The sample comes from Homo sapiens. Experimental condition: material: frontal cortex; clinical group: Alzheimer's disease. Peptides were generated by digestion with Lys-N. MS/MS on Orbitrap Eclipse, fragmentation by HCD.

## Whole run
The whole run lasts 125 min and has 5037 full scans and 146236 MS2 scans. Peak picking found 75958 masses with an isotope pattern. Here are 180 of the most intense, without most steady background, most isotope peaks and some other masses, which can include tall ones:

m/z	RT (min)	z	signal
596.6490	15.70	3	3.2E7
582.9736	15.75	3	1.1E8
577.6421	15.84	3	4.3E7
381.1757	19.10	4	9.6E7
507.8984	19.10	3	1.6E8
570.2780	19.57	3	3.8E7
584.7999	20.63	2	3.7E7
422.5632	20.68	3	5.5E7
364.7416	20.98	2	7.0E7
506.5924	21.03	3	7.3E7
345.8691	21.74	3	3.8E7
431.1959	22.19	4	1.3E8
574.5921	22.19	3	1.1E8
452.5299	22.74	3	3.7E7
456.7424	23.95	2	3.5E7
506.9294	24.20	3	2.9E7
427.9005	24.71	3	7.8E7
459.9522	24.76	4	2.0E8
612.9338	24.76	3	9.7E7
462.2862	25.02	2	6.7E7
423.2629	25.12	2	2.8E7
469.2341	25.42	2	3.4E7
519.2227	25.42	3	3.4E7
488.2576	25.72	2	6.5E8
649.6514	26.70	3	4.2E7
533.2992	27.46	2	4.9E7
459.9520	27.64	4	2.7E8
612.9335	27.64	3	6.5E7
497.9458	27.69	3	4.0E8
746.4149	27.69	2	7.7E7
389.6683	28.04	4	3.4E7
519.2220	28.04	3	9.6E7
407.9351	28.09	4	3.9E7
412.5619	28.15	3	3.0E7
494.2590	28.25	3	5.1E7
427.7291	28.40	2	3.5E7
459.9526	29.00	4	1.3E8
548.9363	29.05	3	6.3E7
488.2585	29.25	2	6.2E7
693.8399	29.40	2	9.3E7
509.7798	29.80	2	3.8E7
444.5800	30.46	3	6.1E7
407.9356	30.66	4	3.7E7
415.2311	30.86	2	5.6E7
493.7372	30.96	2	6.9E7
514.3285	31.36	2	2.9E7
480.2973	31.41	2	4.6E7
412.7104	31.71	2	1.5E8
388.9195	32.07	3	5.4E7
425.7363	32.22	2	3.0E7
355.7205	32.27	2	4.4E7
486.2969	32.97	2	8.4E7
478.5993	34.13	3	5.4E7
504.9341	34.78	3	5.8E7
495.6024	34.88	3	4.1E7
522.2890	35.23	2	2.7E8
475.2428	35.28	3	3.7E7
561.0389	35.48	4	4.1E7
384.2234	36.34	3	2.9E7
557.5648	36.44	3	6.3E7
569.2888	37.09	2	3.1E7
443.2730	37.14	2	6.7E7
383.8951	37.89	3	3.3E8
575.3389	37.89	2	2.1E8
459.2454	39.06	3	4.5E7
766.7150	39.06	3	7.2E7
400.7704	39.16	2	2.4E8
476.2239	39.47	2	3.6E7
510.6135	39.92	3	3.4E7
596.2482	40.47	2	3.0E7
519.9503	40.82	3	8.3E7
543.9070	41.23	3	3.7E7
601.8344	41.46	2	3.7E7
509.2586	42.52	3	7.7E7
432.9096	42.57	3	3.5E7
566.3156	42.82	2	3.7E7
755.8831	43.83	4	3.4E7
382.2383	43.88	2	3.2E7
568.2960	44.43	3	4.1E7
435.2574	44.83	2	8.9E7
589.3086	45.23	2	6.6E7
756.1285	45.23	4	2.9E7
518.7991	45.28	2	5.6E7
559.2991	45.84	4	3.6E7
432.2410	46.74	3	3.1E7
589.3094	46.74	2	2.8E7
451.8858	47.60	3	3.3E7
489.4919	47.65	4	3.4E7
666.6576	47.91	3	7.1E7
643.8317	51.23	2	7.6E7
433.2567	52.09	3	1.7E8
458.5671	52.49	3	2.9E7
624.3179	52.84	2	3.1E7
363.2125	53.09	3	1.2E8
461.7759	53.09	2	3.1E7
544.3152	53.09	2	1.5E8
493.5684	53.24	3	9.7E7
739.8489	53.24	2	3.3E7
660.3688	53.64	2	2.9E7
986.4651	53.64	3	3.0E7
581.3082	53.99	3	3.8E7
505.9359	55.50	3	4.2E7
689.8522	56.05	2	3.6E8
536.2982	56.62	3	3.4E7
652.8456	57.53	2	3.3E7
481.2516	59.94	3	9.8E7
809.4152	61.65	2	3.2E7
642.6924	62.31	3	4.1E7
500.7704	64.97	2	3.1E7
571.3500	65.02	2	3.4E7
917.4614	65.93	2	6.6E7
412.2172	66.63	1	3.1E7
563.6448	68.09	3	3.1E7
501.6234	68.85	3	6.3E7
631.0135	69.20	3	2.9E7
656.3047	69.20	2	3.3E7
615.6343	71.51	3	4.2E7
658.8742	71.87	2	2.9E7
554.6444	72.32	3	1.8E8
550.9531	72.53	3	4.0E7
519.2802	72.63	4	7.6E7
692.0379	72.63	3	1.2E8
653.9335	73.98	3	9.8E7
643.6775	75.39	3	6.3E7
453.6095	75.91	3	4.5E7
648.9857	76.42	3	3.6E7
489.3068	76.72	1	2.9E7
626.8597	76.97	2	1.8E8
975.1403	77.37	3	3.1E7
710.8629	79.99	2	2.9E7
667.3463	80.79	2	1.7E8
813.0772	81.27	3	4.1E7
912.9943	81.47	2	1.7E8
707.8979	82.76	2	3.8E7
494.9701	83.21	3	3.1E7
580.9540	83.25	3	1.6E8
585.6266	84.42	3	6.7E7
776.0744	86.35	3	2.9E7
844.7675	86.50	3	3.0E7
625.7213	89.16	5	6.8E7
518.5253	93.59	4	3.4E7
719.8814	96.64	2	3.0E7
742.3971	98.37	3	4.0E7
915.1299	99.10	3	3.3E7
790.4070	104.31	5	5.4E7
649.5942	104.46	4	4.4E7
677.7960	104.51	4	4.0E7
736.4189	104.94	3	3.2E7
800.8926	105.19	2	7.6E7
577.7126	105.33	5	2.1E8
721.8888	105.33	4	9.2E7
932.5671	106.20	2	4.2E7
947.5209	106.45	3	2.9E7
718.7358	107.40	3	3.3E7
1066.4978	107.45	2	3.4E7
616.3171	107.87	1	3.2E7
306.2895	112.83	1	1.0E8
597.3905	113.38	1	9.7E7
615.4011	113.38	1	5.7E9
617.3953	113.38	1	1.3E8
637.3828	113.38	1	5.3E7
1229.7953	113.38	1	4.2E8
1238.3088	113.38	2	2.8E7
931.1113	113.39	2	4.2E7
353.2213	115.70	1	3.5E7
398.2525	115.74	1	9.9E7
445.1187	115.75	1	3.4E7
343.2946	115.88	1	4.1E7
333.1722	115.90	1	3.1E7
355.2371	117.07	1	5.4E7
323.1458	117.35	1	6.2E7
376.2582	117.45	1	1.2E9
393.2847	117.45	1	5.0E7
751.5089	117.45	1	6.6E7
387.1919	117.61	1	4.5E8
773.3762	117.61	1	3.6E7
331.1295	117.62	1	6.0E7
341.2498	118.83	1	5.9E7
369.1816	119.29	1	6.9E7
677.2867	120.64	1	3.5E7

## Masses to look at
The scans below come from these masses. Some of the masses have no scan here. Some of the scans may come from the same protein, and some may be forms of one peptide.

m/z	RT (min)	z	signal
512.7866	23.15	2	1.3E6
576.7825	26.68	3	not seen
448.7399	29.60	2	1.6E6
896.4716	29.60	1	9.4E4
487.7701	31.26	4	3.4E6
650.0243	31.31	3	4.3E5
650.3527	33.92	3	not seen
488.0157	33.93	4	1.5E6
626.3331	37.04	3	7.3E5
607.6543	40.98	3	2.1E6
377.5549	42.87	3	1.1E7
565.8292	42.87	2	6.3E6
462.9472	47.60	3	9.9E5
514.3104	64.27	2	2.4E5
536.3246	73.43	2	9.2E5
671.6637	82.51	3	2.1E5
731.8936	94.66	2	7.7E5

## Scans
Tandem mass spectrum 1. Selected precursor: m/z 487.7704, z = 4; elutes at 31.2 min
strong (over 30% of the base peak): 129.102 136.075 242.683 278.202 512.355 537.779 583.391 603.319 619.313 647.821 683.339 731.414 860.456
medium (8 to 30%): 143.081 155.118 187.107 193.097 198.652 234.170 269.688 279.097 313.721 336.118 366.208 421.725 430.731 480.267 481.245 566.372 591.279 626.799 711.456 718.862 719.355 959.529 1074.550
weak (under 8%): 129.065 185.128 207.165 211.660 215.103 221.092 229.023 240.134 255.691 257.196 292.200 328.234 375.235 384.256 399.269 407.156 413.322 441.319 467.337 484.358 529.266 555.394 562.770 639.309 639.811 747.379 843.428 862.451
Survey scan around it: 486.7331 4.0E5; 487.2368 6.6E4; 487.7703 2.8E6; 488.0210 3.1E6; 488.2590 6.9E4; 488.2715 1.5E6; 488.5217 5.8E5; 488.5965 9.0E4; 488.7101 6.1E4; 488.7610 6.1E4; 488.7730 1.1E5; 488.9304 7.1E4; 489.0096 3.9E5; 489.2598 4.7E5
Proposed peptide: KKALAAAGYDVEKNNSRI (very high)
Source protein: Histone H1.2 (H1-2, P16403) (or a close relative)
Ions assigned:
ion	m/z
internal AG	129.07
b2++	129.10
immonium Y	136.08
internal AA	143.08
internal AL	185.13
internal DV-CO	187.11
internal GY-CO	193.10
internal DV	215.10
internal GY	221.09
b2+	257.20
internal YD	279.10
b6++	292.20
b3+	328.23
internal GYD	336.12
y6++	366.21
y3+	375.24
internal AGYD	407.16
a4+	413.32
y7-H2O++	421.73
y7++	430.73
b4+	441.32
y8++	480.27
a5+	484.36
b5+	512.36
y9-NH3++	529.27
y9++	537.78
a6+	555.39
b6+	583.39
y5+	603.32
y10++	619.31
y11-NH3++	639.31
y11-NH3++ isotope	639.81
y11++	647.82
y12++	683.34
b8+	711.46
y13++	718.86
y6+	731.41
y7-NH3+	843.43
y7+	860.46
y8+	959.53
y9+	1074.55

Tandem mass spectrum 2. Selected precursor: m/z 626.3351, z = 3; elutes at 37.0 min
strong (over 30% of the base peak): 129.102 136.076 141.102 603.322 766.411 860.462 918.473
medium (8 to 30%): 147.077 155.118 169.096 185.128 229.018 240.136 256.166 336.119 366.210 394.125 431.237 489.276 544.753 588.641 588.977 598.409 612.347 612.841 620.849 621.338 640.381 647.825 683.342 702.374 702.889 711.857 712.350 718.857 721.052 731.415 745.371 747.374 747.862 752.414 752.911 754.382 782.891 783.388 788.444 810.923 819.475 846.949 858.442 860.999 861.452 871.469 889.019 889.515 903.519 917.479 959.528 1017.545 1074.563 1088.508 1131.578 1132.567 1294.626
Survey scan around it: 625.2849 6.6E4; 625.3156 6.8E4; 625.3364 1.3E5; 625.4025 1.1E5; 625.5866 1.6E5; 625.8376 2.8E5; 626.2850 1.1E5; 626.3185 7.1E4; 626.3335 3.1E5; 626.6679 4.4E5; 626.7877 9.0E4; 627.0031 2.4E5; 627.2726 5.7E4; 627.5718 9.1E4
Proposed peptide: [Carbamidomethyl]-KALAAAGYDVEKNNSRI (very low) or K[Carbamidomethyl]ALAAAGYDVEKNNSRI (very low)
Too few site-determining ions to place the modification firmly.
Source protein: Histone H1.2 (H1-2, P16403) (or a close relative), if the peptide is right
Ions assigned (first sequence):
ion	m/z
immonium Y	136.08
b2-NH3+	240.14
internal ALA	256.17
internal GYD	336.12
y6++	366.21
y4+	489.28
y5+	603.32
b7+	640.38
y11++	647.83
y12++	683.34
y13++	718.86
y6+	731.42
y14-H2O++	745.37
y14++	754.38
y15++	810.92
y7+	860.46
b9+	918.47
y8+	959.53
b10+	1017.55
y9+	1074.56
y11+	1294.63

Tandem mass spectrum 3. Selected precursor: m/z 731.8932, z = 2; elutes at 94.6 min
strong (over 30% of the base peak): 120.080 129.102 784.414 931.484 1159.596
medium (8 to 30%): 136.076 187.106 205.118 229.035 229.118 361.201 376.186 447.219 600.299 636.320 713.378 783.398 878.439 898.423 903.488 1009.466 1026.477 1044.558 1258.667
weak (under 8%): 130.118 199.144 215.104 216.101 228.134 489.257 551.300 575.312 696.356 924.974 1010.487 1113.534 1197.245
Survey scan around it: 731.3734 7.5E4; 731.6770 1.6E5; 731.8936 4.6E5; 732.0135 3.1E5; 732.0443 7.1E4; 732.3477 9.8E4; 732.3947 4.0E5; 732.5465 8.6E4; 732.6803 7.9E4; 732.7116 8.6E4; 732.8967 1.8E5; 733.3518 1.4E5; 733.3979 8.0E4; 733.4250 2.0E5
Proposed peptide: KEVQDLAFLDVVS (very high)
Source protein: Rap1 GTPase-GDP dissociation stimulator 1 (RAP1GDS1, P52306)
Ions assigned:
ion	m/z
immonium F	120.08
y2-H2O+	187.11
internal VV	199.14
y2+	205.12
internal DV	215.10
internal VQ	228.13
internal EV	229.12
internal FLD	376.19
internal DLAF	447.22
b5+	600.30
b6-NH3+	696.36
b6+	713.38
b7+	784.41
a8+	903.49
b8+	931.48
b9+	1044.56
b10+	1159.60
b11+	1258.67
Likely interfering peptide: KFFQPTEMASQDFFQRW, 3+, precursor 731.68. Ions: y3+ 489.26, b4+ 551.30, y4+ 636.32, b7+ 878.44, y6+ 898.42, y7+ 1026.48

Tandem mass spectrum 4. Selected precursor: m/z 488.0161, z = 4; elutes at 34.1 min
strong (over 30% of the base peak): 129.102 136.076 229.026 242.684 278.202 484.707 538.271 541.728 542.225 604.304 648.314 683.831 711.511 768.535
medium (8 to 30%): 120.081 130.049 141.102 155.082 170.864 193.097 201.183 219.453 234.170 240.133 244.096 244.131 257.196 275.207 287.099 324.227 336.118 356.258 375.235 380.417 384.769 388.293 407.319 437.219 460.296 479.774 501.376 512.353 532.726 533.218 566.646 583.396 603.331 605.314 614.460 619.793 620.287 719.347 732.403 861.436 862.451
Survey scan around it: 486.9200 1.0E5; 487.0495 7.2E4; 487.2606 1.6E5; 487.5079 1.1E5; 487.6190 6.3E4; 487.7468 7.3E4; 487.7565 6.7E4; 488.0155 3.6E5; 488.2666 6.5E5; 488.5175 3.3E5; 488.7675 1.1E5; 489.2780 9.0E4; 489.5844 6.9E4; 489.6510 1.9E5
Against scan 1, this peptide measures about 0.98 Da heavier. Shared peaks include that scan's b2+, b2++, b5+, b6+ and y3+. Moved by the same mass, divided by the ion's charge: that scan's y5+ to 604.30, y6+ to 732.40, y7+ to 861.44, y9++ to 538.27, y10++ to 619.79.
Proposed peptide: KKALAAAGYDVEKNN[Deamidated]SRI (moderate) or KKALAAAGYDVEKN[Deamidated]NSRI (very low)
Too few site-determining ions to place the modification firmly.
Source protein: Histone H1.2 (H1-2, P16403) (or a close relative)
Ions assigned (first sequence):
ion	m/z
b2++	129.10
immonium Y	136.08
b2+	257.20
internal GYD	336.12
y3+	375.24
b5+	512.35
y9++	538.27
b6+	583.40
y5+	604.30
y10++	619.79
y11++	648.31
y12++	683.83
y13++	719.35
y6+	732.40
y7+	861.44

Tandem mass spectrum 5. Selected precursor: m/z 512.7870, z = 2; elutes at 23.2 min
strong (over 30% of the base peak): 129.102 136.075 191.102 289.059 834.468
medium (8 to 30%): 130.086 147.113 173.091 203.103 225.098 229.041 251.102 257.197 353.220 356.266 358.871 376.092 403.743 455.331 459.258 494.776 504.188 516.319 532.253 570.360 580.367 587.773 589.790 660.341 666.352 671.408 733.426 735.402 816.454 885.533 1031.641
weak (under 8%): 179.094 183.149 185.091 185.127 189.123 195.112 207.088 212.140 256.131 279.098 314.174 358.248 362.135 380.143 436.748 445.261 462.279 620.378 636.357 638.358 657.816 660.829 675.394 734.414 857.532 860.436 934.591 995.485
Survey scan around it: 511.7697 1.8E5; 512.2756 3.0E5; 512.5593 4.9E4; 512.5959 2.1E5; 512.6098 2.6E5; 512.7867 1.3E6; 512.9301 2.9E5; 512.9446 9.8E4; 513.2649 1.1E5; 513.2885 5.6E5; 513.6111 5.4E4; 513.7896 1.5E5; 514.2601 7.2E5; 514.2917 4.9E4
Proposed peptide: KKVVDYTTA (very high)
Source protein: Ras-related protein Rab-1A (RAB1A, P62820)
Ions assigned:
ion	m/z
immonium Y	136.08
y2-H2O+	173.09
y2+	191.10
b2+	257.20
b3+	356.27
internal DYT-H2O	362.14
internal DYT	380.14
b4+	455.33
b8-H2O++	459.26
b5+	570.36
b6+	733.43
b7-H2O+	816.45
b7+	834.47

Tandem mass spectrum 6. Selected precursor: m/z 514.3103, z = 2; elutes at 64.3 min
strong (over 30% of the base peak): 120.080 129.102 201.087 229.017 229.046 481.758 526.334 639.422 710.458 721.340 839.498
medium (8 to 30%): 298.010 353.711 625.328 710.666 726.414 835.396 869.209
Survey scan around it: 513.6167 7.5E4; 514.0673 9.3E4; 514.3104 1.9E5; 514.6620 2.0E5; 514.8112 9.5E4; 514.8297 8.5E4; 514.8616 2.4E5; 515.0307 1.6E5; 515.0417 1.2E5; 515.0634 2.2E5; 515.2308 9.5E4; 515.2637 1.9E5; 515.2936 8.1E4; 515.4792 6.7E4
Proposed peptide: KVANIIAEVA (high)
Source protein: Rap1 GTPase-GDP dissociation stimulator 1 (RAP1GDS1, P52306)
Ions assigned:
ion	m/z
b5+	526.33
b6+	639.42
b7+	710.46
b8+	839.50

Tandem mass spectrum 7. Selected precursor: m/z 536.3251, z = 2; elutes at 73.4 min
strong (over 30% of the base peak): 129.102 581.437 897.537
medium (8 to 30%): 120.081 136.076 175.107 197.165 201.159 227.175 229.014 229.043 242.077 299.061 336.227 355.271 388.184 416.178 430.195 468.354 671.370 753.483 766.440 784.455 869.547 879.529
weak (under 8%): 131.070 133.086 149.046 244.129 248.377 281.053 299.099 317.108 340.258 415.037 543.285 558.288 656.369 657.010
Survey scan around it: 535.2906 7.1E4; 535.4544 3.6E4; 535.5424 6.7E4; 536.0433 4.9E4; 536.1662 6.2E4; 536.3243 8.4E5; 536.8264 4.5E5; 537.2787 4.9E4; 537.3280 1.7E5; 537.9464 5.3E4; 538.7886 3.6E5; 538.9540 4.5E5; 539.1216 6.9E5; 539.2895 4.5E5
Proposed peptide: KLLLIGDSGVG (low) or KLLIIGDSGVG (low)
These differ only by I and L, which have the same mass.
Source protein: Ras-related protein Rab-1A (RAB1A, P62820) (or a close relative)
Ions assigned (first sequence):
ion	m/z
y2+	175.11
internal LL	227.18
internal SGV	244.13
internal GDSG	317.11
internal LLL	340.26
b3+	355.27
y5-H2O+	416.18
b4+	468.35
b5+	581.44
b7+	753.48
a9+	869.55
b9-H2O+	879.53
b9+	897.54

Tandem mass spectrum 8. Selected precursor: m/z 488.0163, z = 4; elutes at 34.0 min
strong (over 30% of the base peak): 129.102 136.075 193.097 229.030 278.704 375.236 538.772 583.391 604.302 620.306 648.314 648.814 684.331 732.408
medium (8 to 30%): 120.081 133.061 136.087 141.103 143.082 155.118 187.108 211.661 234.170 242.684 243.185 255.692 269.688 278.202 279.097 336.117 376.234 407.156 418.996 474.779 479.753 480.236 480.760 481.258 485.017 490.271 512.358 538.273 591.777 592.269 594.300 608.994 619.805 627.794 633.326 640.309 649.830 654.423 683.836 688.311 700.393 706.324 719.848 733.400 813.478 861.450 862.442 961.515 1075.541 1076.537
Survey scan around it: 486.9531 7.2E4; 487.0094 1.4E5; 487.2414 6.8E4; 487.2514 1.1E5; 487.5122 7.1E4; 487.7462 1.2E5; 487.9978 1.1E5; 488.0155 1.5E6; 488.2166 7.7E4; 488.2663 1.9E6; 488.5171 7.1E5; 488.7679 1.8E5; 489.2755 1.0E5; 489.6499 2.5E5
Against scan 1, this peptide measures about 0.98 Da heavier. Recurring here: scan 1's b2++, b5+, b6+ and y3+. Moved by the same mass, divided by the ion's charge: that scan's y5+ to 604.30, y6+ to 732.41, y7+ to 861.45, y8++ to 480.76, y9+ to 1075.54.
Proposed peptide: KKALAAAGYDVEKNN[Deamidated]SRI (high)
Source protein: Histone H1.2 (H1-2, P16403) (or a close relative)
Ions assigned:
ion	m/z
b2++	129.10
immonium Y	136.08
y3+	375.24
internal AGYD	407.16
y8++	480.76
y4+	490.27
b5+	512.36
y9++	538.27
y9++ isotope	538.77
b6+	583.39
y5+	604.30
y10++	619.81
y11++	648.31
b7+	654.42
y12++	683.84
y6+	732.41
y7+	861.45
y9+	1075.54
y9+ isotope	1076.54

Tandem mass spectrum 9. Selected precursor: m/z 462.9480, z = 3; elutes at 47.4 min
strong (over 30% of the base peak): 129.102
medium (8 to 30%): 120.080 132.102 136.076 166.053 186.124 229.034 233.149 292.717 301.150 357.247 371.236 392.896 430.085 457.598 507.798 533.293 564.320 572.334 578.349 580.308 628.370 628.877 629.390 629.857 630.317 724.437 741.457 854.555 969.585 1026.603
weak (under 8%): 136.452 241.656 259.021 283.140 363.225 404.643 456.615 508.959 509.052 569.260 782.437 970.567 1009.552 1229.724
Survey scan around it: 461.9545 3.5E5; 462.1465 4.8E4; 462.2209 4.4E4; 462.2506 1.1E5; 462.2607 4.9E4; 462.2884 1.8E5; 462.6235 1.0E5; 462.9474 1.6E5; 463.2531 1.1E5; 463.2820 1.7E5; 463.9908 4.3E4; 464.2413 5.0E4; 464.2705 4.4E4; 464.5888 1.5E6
Proposed peptide: KIRTIELDGKTI (very high)
Source protein: Ras-related protein Rab-1A (RAB1A, P62820) (or a close relative)
Ions assigned:
ion	m/z
y1+	132.10
y2+	233.15
b4-NH3++	241.66
internal DGK	301.15
b6++	371.24
y5+	533.29
y10-H2O++	564.32
b11++	628.37
b6-NH3+	724.44
b6+	741.46
b7+	854.56
b8+	969.59
b9-NH3+	1009.55
b9+	1026.60

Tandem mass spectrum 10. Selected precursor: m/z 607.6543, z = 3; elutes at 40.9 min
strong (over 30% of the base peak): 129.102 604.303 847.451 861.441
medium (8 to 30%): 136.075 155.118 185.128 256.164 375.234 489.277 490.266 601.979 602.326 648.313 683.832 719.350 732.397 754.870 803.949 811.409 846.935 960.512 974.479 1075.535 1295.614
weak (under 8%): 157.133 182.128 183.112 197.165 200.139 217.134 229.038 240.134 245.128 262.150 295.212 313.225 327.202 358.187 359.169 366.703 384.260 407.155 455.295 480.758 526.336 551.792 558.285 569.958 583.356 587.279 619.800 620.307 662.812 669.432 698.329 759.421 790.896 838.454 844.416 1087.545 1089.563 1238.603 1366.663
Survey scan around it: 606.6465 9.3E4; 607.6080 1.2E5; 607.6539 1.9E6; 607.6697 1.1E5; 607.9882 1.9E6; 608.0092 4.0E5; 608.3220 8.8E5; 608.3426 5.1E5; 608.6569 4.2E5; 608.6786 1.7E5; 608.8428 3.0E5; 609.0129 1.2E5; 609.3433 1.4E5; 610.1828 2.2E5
Against scan 8, the neutral mass is about 128.10 Da lighter. The peaks in common include scan 8's y3+, y5+, y6+, y9+, y10++, y11++ and y12++. Shifted by that mass: scan 8's b5+ to 384.26 (b4+ here), b6+ to 455.30 (b5+ here), b7+ to 526.34 (b6+ here).
Proposed peptide: KALAAAGYDVEKN[Deamidated]NSRI (moderate) or KALAAAGYDVEKNN[Deamidated]SRI (very low)
Too few site-determining ions to place the modification firmly.
Source protein: Histone H1.2 (H1-2, P16403) (or a close relative)
Ions assigned (first sequence):
ion	m/z
immonium Y	136.08
internal AL-CO	157.13
b2-H2O+	182.13
b2-NH3+	183.11
internal AL	185.13
b2+	200.14
internal ALA	256.16
b3-H2O+	295.21
b3+	313.23
internal ALAA	327.20
y6-NH3++	358.19
y6++	366.70
y3+	375.23
b4+	384.26
internal AGYD	407.16
b5+	455.30
b10++	480.76
y4+	489.28
b6+	526.34
b7+	583.36
y5-NH3+	587.28
precursor-NH3+++	601.98
y5+	604.30
y10++	619.80
y10++ isotope	620.31
y11++	648.31
y12++	683.83
y13++	719.35
y6+	732.40
y14++	754.87
y15++	811.41
b9-NH3+	844.42
y16++	846.94
b9+	861.44
b10+	960.51
y9+	1075.54
b11+	1089.56
y10+	1238.60
y11+	1295.61
y12+	1366.66

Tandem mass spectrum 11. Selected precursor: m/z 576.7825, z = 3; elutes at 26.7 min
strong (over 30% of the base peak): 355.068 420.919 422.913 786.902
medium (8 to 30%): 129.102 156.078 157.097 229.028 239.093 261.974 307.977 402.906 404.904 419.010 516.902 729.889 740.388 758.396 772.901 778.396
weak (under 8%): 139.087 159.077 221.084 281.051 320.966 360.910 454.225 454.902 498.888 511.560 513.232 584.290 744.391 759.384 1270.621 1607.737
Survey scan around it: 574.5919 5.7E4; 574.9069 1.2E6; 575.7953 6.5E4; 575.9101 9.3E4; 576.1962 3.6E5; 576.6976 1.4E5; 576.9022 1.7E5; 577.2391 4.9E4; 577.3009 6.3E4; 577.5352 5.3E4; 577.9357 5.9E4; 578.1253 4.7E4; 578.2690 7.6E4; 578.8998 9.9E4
Proposed peptide: unassigned

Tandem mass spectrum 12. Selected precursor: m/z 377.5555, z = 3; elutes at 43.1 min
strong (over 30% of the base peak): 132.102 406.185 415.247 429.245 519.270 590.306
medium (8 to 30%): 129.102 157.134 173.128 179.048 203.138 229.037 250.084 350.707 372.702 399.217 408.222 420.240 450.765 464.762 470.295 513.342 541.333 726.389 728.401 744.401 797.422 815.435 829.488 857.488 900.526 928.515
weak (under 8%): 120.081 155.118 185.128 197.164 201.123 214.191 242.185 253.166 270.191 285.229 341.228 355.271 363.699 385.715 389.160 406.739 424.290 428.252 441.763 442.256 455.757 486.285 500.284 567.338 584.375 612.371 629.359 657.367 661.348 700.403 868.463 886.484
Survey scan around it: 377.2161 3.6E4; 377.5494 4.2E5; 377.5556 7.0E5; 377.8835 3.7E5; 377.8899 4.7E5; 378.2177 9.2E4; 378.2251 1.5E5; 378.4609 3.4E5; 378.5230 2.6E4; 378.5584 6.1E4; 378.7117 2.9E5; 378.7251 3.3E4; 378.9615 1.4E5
Proposed peptide: KERSGVSLAAL (very high)
Source protein: Histone H1.2 (H1-2, P16403) (or a close relative)
Ions assigned:
ion	m/z
y1+	132.10
y2-H2O+	185.13
y2+	203.14
b7-H2O++	363.70
b7++	372.70
b8-H2O++	420.24
y9-H2O++	428.25
b8++	429.25
b9-H2O++	455.76
b9++	464.76
b10++	500.28
y7-H2O+	612.37
b6+	657.37
b7-H2O+	726.39
b7+	744.40
a8+	829.49
b8+	857.49
a9+	900.53
b9+	928.52

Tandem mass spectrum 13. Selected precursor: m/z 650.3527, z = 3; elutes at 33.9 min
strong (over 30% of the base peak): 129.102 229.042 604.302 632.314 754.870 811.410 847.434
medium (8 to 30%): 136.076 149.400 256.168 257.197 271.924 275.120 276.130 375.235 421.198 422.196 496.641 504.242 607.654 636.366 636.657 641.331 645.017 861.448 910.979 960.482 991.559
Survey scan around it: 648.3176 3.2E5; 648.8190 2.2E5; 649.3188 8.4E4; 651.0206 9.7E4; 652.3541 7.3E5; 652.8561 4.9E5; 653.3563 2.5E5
The same neutral mass as scan 8, in a different charge state and at about the same time. Shared peaks include that scan's b2++, y3+, y5+ and y7+.
Proposed peptide: KKALAAAGYDVEKNN[Deamidated]SRI (moderate) or KKALAAAGYDVEKN[Deamidated]NSRI (very low)
Too few site-determining ions to place the modification firmly.
Source protein: Histone H1.2 (H1-2, P16403) (or a close relative)
Ions assigned (first sequence):
ion	m/z
b2++	129.10
immonium Y	136.08
b2+	257.20
y3+	375.24
y5+	604.30
y17+++	607.65
y14++	754.87
y15++	811.41
y7+	861.45
y17++	910.98

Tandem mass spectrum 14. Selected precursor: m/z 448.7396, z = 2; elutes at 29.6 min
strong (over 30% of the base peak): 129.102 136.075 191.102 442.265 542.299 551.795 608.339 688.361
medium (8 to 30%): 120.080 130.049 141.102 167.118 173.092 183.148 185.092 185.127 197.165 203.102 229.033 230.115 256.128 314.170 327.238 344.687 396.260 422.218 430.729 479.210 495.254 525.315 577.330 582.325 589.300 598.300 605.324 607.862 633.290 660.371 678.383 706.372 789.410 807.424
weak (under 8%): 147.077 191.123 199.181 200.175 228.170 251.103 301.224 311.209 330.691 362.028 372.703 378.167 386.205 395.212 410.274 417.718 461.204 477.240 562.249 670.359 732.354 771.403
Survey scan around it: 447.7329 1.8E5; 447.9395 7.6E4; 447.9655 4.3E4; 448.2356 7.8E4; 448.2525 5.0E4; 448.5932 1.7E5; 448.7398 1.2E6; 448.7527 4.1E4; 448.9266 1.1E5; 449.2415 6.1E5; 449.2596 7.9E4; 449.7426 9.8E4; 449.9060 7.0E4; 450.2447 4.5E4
Against scan 5, the neutral mass is about 128.09 Da lighter. Shared peaks include that scan's y2+. Moved by the same mass: scan 5's b3+ to 228.17 (b2+ here), b4+ to 327.24 (b3+ here), b5+ to 442.27 (b4+ here), b6+ to 605.32 (b5+ here), b7+ to 706.37 (b6+ here).
Proposed peptide: KVVDYTTA (very high)
Source protein: Ras-related protein Rab-1A (RAB1A, P62820)
Ions assigned:
ion	m/z
immonium Y	136.08
y2-H2O+	173.09
y2+	191.10
a2+	200.18
b2+	228.17
internal VVD	314.17
b3+	327.24
b6-H2O++	344.69
internal VDY	378.17
b7-H2O++	395.21
b4+	442.27
internal VDYT	479.21
a5+	577.33
b5+	605.32
a6+	678.38
b6-H2O+	688.36
b6+	706.37
b7-H2O+	789.41
b7+	807.42

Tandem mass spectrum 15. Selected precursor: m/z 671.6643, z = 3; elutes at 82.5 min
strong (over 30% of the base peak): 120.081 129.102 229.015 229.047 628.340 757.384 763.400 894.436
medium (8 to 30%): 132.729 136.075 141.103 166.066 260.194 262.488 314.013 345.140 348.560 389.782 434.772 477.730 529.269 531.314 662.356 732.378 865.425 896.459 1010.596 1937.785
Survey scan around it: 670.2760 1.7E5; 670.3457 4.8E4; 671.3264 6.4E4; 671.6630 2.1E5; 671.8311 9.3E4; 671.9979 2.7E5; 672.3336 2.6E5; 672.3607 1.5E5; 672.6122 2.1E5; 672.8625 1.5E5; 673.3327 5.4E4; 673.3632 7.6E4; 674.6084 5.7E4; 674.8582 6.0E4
Proposed peptide: KNATNVEQSFMTMAAEIK (high)
Source protein: Ras-related protein Rab-1A (RAB1A, P62820)
Ions assigned:
ion	m/z
immonium F	120.08
y1-H2O+	129.10
y2+	260.19
internal EQS	345.14
b9-H2O++	477.73
b5+	529.27
y5+	531.31
b6+	628.34
y6+	662.36
b7+	757.38
y7+	763.40
y8+	894.44

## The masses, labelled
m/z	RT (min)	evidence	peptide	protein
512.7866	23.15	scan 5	KKVVDYTTA	RAB1A
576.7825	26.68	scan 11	not assigned	-
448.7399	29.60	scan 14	KVVDYTTA	RAB1A
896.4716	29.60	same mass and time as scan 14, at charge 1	KVVDYTTA	RAB1A
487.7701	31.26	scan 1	KKALAAAGYDVEKNNSRI	H1-2 (or a close relative)
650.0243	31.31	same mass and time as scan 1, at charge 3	KKALAAAGYDVEKNNSRI	H1-2 (or a close relative)
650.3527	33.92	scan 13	KKALAAAGYDVEKNN[Deamidated]SRI (site uncertain)	H1-2 (or a close relative)
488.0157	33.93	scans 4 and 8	KKALAAAGYDVEKNN[Deamidated]SRI	H1-2 (or a close relative)
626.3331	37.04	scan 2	[Carbamidomethyl]-KALAAAGYDVEKNNSRI (only a guess)	H1-2 (or a close relative), if the peptide is right
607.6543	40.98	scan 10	KALAAAGYDVEKN[Deamidated]NSRI (site uncertain)	H1-2 (or a close relative)
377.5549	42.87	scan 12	KERSGVSLAAL	H1-2 (or a close relative)
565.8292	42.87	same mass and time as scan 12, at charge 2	KERSGVSLAAL	H1-2 (or a close relative)
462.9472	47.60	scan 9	KIRTIELDGKTI	RAB1A (or a close relative)
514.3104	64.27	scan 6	KVANIIAEVA	RAP1GDS1
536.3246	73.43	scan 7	KLLLIGDSGVG (I or L uncertain)	RAB1A (or a close relative)
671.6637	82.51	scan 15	KNATNVEQSFMTMAAEIK	RAB1A
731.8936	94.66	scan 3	KEVQDLAFLDVVS	RAP1GDS1

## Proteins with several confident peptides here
- Scans 1, 4, 8, 10, 12 and 13: 3 peptides of Histone H1.2 (H1-2, P16403). These scans cover residues 52-80 of its 213 residues. Each could also come from a close relative. Scan 2 may belong here too.
- Scans 3 and 6: 2 peptides of Rap1 GTPase-GDP dissociation stimulator 1 (RAP1GDS1, P52306). These scans cover residues 67-76 and 570-582 of its 607 residues.
- Scans 5, 7, 9, 14 and 15: 5 peptides of Ras-related protein Rab-1A (RAB1A, P62820). These scans cover residues 13-23, 49-60, 131-139 and 156-173 of its 205 residues. 2 of the peptides could also come from a close relative.